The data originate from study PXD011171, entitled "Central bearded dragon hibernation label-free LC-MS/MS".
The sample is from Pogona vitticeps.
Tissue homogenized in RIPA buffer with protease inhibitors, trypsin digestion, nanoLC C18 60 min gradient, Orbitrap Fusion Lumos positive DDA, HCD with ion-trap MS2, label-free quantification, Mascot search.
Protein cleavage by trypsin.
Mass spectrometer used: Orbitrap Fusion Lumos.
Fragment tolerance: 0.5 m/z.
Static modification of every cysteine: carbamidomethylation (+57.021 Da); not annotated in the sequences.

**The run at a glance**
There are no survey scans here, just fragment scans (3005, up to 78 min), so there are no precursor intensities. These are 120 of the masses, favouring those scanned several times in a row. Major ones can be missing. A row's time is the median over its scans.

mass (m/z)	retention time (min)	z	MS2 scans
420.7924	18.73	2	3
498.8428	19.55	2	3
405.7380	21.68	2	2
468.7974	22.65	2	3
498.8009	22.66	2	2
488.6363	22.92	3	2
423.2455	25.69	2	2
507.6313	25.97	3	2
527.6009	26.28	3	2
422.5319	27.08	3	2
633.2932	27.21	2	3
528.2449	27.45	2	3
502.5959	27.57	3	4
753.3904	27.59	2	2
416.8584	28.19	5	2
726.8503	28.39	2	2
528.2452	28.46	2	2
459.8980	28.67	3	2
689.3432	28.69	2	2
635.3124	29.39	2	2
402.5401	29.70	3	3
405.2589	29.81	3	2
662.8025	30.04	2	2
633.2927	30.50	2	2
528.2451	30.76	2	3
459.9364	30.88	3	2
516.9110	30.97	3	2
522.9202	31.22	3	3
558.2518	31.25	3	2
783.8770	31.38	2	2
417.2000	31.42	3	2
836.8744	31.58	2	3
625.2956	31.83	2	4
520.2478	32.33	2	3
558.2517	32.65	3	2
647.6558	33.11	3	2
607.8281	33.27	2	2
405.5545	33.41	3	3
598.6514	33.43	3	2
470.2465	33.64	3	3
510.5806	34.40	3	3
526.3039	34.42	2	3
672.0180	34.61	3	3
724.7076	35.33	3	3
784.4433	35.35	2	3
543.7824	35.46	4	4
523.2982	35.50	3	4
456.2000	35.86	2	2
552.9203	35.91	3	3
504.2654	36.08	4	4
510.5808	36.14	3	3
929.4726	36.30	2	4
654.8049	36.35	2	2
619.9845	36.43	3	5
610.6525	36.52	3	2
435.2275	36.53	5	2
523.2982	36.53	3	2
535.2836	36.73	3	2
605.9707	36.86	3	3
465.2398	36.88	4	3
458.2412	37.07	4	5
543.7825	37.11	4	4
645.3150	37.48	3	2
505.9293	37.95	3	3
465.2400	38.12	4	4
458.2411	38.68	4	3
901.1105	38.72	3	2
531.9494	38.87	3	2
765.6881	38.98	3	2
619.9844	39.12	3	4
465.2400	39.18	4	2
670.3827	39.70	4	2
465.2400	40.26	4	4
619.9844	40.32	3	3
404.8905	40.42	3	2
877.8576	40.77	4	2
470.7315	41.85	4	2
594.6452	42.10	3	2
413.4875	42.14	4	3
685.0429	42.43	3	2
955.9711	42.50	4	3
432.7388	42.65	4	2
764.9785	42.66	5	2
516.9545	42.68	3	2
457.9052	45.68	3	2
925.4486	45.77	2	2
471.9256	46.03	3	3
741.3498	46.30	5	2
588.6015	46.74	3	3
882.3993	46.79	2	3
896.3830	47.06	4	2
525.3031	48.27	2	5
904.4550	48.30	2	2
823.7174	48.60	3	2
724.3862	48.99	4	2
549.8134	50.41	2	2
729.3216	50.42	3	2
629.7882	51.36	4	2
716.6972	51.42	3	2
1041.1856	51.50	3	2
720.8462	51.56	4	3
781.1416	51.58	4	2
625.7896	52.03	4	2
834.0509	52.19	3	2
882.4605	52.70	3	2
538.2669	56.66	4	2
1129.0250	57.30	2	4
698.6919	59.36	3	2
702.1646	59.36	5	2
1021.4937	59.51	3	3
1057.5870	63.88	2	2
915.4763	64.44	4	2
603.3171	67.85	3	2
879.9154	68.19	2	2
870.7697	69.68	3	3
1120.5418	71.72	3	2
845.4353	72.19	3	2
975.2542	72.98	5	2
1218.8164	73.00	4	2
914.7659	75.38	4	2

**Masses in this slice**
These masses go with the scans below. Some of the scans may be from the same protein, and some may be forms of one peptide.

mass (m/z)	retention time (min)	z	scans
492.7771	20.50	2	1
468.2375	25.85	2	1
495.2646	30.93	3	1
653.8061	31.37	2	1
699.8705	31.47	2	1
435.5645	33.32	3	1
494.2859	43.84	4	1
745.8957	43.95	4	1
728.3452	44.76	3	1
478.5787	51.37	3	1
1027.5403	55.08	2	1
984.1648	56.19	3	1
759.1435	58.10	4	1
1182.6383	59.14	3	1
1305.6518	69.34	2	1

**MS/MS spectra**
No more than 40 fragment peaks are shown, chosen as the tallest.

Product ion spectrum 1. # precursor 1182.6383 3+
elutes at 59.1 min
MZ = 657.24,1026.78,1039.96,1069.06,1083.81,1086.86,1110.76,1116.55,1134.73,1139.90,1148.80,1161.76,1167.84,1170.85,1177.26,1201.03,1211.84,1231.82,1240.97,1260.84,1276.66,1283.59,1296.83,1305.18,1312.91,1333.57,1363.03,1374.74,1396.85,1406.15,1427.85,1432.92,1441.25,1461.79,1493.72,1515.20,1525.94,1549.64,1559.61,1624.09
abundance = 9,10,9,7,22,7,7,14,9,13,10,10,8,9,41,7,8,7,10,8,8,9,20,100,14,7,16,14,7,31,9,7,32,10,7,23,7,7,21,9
Match: EATESFASDPITYRPVAVALDTKGPEIRTGLIK - 0.90
Protein: Pyruvate kinase (PKM, A0ABM5EXZ5)
Identified fragments: 657.24 (y12²⁺), 1026.78 (y9), 1039.96 (b29³⁺), 1083.81 (y10), 1139.90 (y32³⁺), 1211.84 (y11), 1231.82 (b12-H2O), 1260.84 (b24²⁺), 1305.18 (y24²⁺), 1312.91 (y12), 1396.85 (y26-H2O²⁺), 1406.15 (y26²⁺), 1427.85 (y13), 1441.25 (y27²⁺), 1515.20 (y28²⁺), 1549.64 (y29-H2O²⁺)

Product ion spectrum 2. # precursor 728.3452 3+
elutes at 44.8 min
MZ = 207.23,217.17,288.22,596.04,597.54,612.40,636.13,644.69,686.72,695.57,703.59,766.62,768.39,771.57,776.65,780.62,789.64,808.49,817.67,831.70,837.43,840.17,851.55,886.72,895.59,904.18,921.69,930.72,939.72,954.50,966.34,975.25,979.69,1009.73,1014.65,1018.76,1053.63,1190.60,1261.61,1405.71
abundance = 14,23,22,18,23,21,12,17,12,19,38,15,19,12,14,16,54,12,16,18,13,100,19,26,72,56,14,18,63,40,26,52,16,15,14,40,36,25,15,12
Match: FSAAQTGMQAHVWRPGSSQH - 0.99
Protein: Synaptopodin 2-like protein (SYNPO2L, A0A6J0TH30)
Identified fragments: 207.23 (a2), 217.17 (b2-H2O), 288.22 (b3-H2O), 596.04 (y10²⁺), 612.40 (y6), 695.57 (y12²⁺), 768.39 (y7), 780.62 (y14-H2O²⁺), 789.64 (y14²⁺), 840.17 (y15²⁺), 904.18 (y16²⁺), 930.72 (y17-H2O²⁺), 939.72 (y17²⁺), 954.50 (y8), 975.25 (y18²⁺), 1009.73 (y19-H2O²⁺), 1014.65 (b19²⁺), 1018.76 (y19²⁺), 1053.63 (y9), 1190.60 (y10), 1261.61 (y11)

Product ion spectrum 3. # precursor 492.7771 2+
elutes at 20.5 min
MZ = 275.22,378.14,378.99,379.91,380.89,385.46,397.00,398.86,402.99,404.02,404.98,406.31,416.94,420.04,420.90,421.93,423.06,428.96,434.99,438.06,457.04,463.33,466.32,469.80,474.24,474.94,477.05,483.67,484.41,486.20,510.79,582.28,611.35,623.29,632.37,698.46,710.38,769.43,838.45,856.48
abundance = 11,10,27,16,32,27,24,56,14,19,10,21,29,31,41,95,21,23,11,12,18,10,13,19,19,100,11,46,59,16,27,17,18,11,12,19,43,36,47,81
Match: KSHEEVKK - 0.98
Protein: Parvalbumin (PVALB, A0A6J0T480)
Identified fragments: 275.22 (y2), 385.46 (y6²⁺), 428.96 (y7²⁺), 483.67 (precursor-H2O²⁺), 611.35 (b5), 632.37 (y5), 710.38 (b6), 769.43 (y6), 838.45 (b7), 856.48 (y7)

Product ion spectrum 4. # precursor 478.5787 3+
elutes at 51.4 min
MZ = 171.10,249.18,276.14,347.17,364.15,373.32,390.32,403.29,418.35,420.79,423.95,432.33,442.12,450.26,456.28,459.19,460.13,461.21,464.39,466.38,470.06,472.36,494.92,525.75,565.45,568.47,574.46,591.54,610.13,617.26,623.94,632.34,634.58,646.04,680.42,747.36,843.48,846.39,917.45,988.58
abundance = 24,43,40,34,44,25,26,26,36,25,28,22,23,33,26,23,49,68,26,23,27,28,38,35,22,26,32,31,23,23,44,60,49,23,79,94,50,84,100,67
Match: AVGAFAAVDSFNHK - 0.90
Protein: Parvalbumin (PVALB, A0A6J0T480)
Identified fragments: 171.10 (b2), 423.95 (y7²⁺), 459.19 (y8²⁺), 494.92 (y9²⁺), 568.47 (y10²⁺), 632.34 (y5), 747.36 (y6), 846.39 (y7), 917.45 (y8), 988.58 (y9)

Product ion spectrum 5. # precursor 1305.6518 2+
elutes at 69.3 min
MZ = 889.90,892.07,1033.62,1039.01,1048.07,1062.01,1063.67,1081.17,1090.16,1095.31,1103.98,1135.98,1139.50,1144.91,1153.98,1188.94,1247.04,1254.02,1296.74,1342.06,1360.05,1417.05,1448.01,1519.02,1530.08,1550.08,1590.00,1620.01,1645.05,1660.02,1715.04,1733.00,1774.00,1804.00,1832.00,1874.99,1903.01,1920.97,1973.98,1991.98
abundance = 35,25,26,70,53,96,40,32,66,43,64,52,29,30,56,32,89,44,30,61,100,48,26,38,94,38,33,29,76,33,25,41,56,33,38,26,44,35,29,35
Match: AFLAAGDKDGDGKIGIDEFATLVAES - 0.90
Protein: Parvalbumin (PVALB, A0A6J0T480)
Identified fragments: 889.90 (b9), 1033.62 (a11), 1103.98 (b22²⁺), 1188.94 (b24²⁺), 1247.04 (b13), 1296.74 (precursor-H2O²⁺), 1360.05 (b14), 1417.05 (b15), 1530.08 (b16), 1550.08 (y15), 1645.05 (b17), 1774.00 (b18), 1973.98 (b20-H2O)

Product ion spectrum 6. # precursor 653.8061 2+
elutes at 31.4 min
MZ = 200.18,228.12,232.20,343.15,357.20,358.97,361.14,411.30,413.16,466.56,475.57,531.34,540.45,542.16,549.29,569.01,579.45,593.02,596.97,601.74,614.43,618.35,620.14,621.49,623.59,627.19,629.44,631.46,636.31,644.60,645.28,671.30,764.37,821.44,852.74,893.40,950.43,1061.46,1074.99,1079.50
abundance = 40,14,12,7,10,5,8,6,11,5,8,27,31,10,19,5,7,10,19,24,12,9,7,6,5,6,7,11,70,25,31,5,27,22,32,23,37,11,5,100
Match: NIETSELCGGAR - 0.90
Protein: Dynamin-1-like protein (LOC110089196, A0A6J0V4F2)
Identified fragments: 200.18 (a2), 228.12 (b2), 343.15 (y4-NH3), 357.20 (b3), 531.34 (y10-H2O²⁺), 540.45 (y10²⁺), 596.97 (y11²⁺), 645.28 (precursor-H2O²⁺), 950.43 (y9), 1061.46 (b10), 1079.50 (y10)

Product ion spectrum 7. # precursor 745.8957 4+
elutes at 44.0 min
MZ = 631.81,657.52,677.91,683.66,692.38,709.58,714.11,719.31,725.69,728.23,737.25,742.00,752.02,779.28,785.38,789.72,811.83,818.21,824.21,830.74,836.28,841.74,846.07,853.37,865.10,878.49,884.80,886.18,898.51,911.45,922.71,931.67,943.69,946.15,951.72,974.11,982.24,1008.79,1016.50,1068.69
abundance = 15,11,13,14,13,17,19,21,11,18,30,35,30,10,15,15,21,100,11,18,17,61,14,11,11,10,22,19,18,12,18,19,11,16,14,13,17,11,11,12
Match: AGSNEAPTPHKAEKAPLNVHLESIQVSR - 0.90
Protein: Synaptopodin 2-like protein (SYNPO2L, A0A6J0TH30)
Identified fragments: 728.23 (b8), 752.02 (y20³⁺), 818.21 (y7), 846.07 (y15²⁺), 946.15 (y17²⁺), 1068.69 (y9)

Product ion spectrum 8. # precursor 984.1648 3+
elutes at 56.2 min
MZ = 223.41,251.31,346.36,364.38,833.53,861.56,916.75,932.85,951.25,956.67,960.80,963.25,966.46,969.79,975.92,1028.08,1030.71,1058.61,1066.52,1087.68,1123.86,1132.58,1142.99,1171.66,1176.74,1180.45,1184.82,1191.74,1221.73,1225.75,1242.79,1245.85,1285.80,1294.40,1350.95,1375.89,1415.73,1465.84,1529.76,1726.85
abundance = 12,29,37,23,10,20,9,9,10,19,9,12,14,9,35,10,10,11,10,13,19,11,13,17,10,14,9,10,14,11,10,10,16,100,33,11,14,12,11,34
Match: HLIPMIGPVEHPVDEDLTTSYMEKAK - 0.90
Protein: Synaptopodin 2-like protein (SYNPO2L, A0A6J0TH30)
Identified fragments: 251.31 (b2), 346.36 (y3), 364.38 (b3), 932.85 (y16²⁺ or y25-H2O³⁺), 1058.61 (y9), 1087.68 (b10), 1123.86 (y20²⁺), 1171.66 (y10), 1180.45 (y21²⁺), 1245.85 (y22²⁺), 1294.40 (y23²⁺), 1350.95 (y24²⁺), 1415.73 (y12), 1726.85 (y15)

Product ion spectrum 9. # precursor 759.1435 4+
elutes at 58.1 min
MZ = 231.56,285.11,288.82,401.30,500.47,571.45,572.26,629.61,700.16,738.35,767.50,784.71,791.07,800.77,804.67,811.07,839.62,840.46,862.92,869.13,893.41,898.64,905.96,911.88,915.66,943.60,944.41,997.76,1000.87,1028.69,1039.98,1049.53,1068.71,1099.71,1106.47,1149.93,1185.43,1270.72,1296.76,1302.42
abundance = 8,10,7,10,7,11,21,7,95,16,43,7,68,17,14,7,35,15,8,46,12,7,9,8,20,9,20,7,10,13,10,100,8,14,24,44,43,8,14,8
Against scan 1, this peptide measures about 512.35 Da lighter. Moved by the same mass, divided by the ion's charge: that scan's y10 to 571.45 (y5 here), y12 to 800.77 (y7 here), y13 to 915.66 (y8 here), y26²⁺ to 1149.93 (y21²⁺ here), y27²⁺ to 1185.43 (y22²⁺ here).
Match: EATESFASDPITYRPVAVALDTKGPEIR - 0.99
Protein: Pyruvate kinase (PKM, A0ABM5EXZ5)
Identified fragments: 571.45 (y5), 629.61 (y17³⁺), 800.77 (y7), 839.62 (y23³⁺), 893.41 (y16²⁺), 898.64 (y8-NH3), 911.88 (y25³⁺), 915.66 (y8), 943.60 (y17²⁺), 1028.69 (y9), 1099.71 (y10), 1106.47 (y20²⁺), 1149.93 (y21²⁺), 1185.43 (y22²⁺), 1302.42 (y24²⁺)

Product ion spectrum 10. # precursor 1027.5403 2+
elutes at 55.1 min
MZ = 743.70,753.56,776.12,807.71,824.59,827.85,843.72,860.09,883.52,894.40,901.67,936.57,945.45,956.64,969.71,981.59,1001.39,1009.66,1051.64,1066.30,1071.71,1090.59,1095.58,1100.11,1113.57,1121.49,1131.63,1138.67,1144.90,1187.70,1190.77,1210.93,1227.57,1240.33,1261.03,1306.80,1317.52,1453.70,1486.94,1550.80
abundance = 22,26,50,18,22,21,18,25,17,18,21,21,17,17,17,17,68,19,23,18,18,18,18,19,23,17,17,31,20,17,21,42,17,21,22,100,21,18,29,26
Match: FSTPAPM[Oxidation]PASGGLAPTVLAPR - 0.90
Protein: Synaptopodin 2-like protein (SYNPO2L, A0A6J0TH30)
Identified fragments: 753.56 (y7), 776.12 (y16²⁺), 824.59 (y8), 860.09 (y18²⁺), 1051.64 (y11), 1138.67 (y12), 1306.80 (y14), 1453.70 (y15), 1550.80 (y16)

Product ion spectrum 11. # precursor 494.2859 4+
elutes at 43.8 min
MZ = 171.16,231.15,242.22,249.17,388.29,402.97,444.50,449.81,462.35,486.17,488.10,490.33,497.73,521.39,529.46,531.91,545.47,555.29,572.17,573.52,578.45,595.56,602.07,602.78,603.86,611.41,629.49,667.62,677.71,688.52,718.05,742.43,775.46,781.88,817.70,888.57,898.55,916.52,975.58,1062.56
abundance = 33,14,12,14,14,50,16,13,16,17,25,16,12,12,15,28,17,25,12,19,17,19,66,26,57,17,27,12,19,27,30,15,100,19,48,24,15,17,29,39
Match: AVAVAKTGTISSISDLQGKK - 0.99
Protein: Serotransferrin (TF, A0A6J0T3Z2)
Identified fragments: 171.16 (b2), 242.22 (b3), 388.29 (y7²⁺), 531.91 (y10²⁺), 545.47 (y16³⁺), 573.52 (y5), 578.45 (y17³⁺), 602.07 (y18³⁺), 667.62 (y13²⁺), 688.52 (y6), 718.05 (y14²⁺), 775.46 (y7), 781.88 (y15²⁺), 817.70 (y16²⁺), 888.57 (y8), 975.58 (y9), 1062.56 (y10)

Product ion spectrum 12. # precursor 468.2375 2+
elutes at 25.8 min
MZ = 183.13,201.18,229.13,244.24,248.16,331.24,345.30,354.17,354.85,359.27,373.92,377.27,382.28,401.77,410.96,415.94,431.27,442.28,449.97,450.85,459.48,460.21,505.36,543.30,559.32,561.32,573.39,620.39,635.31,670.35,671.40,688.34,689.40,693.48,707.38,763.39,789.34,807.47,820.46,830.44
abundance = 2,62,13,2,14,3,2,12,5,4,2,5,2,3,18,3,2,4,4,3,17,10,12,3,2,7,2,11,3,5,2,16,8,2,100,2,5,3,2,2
Match: DLSDKETK - 0.99
Protein: Parvalbumin (PVALB, A0A6J0T480)
Identified fragments: 201.18 (a2), 229.13 (b2), 248.16 (y2), 354.17 (y6²⁺), 359.27 (y3-H2O), 377.27 (y3), 401.77 (y7-H2O²⁺), 410.96 (y7²⁺), 431.27 (b4), 459.48 (precursor-H2O²⁺), 460.21 (precursor-NH3²⁺), 505.36 (y4), 559.32 (b5), 620.39 (y5), 670.35 (b6-H2O), 688.34 (b6), 707.38 (y6), 789.34 (b7)

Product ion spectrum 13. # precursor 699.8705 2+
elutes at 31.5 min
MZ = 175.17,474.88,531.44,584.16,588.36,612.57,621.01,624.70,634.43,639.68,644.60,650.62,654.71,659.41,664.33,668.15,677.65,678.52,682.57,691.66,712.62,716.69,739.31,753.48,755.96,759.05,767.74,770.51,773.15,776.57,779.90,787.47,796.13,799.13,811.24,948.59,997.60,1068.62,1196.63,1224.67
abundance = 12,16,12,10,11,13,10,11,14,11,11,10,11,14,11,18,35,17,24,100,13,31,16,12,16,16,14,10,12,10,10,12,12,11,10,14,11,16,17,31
Match: NAQAARQAHLYR - 0.99
Protein: Pyruvate kinase (PKM, A0ABM5EXZ5)
Identified fragments: 175.17 (y1), 474.88 (b9²⁺), 531.44 (b10²⁺), 588.36 (y4), 659.41 (y5), 770.51 (y6-NH3), 787.47 (y6), 948.59 (b9), 997.60 (y8-NH3), 1068.62 (y9-NH3), 1196.63 (y10-NH3 or a11), 1224.67 (b11)

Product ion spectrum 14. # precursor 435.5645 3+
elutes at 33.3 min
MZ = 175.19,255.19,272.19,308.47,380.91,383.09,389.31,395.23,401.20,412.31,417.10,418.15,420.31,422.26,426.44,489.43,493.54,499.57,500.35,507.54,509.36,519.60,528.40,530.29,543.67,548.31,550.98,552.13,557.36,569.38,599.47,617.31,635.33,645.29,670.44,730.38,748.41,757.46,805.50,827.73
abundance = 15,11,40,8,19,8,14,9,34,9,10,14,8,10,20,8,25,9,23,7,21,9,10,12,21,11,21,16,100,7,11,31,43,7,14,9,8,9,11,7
Match: KSTGSSSLGVEPR - 0.99
Protein: Emerin isoform X1 (EMD, A0ABM5FQ75)
Identified fragments: 175.19 (y1), 255.19 (y2-NH3), 272.19 (y2), 401.20 (y3), 500.35 (y4), 530.29 (b6-H2O), 548.31 (b6), 557.36 (y5), 617.31 (b7-H2O), 635.33 (b7), 670.44 (y6), 730.38 (b8-H2O), 748.41 (b8), 757.46 (y7), 805.50 (b9)

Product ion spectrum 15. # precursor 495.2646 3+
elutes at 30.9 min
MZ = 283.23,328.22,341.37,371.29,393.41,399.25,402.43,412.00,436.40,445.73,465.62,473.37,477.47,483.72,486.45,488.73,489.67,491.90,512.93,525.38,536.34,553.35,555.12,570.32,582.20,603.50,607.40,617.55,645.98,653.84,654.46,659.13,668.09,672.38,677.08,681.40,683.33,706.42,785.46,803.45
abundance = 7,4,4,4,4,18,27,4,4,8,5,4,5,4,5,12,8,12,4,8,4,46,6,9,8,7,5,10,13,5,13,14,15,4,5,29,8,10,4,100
Match: GRNAPGKPVREATM - 0.99
Protein: Dystrophin (DMD, A0ABM5FY71)
Identified fragments: 328.22 (b3), 341.37 (b7²⁺), 371.29 (a4), 399.25 (b4), 402.43 (y7²⁺), 525.38 (a6), 536.34 (b6-NH3), 553.35 (b6), 582.20 (b11²⁺), 607.40 (y5), 617.55 (b12²⁺), 659.13 (b13-H2O²⁺), 668.09 (b13²⁺), 681.40 (b7), 706.42 (y6), 785.46 (y7-H2O), 803.45 (y7)

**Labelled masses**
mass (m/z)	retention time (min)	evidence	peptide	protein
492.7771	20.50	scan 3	KSHEEVKK	PVALB
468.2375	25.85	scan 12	DLSDKETK	PVALB
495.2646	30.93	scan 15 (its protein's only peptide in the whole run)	GRNAPGKPVREATM	DMD (rests on one peptide)
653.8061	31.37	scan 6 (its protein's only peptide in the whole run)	NIETSELCGGAR	Dynamin-1-like protein (A0A6J0V4F2) (rests on one peptide)
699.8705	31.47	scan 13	NAQAARQAHLYR	PKM
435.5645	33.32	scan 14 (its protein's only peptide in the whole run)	KSTGSSSLGVEPR	EMD (rests on one peptide)
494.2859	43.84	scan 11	AVAVAKTGTISSISDLQGKK	Serotransferrin (A0A6J0T3Z2)
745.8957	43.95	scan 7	AGSNEAPTPHKAEKAPLNVHLESIQVSR	SYNPO2L
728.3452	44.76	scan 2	FSAAQTGMQAHVWRPGSSQH	SYNPO2L
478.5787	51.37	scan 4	AVGAFAAVDSFNHK	PVALB
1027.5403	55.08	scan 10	FSTPAPM[Oxidation]PASGGLAPTVLAPR	SYNPO2L
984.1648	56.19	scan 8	HLIPMIGPVEHPVDEDLTTSYMEKAK	SYNPO2L
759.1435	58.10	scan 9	EATESFASDPITYRPVAVALDTKGPEIR	PKM
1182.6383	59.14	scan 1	EATESFASDPITYRPVAVALDTKGPEIRTGLIK	PKM
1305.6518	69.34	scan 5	AFLAAGDKDGDGKIGIDEFATLVAES	PVALB

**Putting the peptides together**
- Scans 1, 9 and 13: 3 peptides of Pyruvate kinase (PKM, A0ABM5EXZ5). These scans cover residues 131-163 and 494-505 of its 569 residues.
- Scans 2, 7, 8 and 10: 4 peptides of Synaptopodin 2-like protein (SYNPO2L, A0A6J0TH30). These scans cover residues 279-304, 473-500, 969-989 and 1054-1073 of its 1073 residues.
- Scans 3, 4, 5 and 12: 4 peptides of Parvalbumin (PVALB, A0A6J0T480). These scans cover residues 15-28, 39-46 and 77-110 of its 110 residues.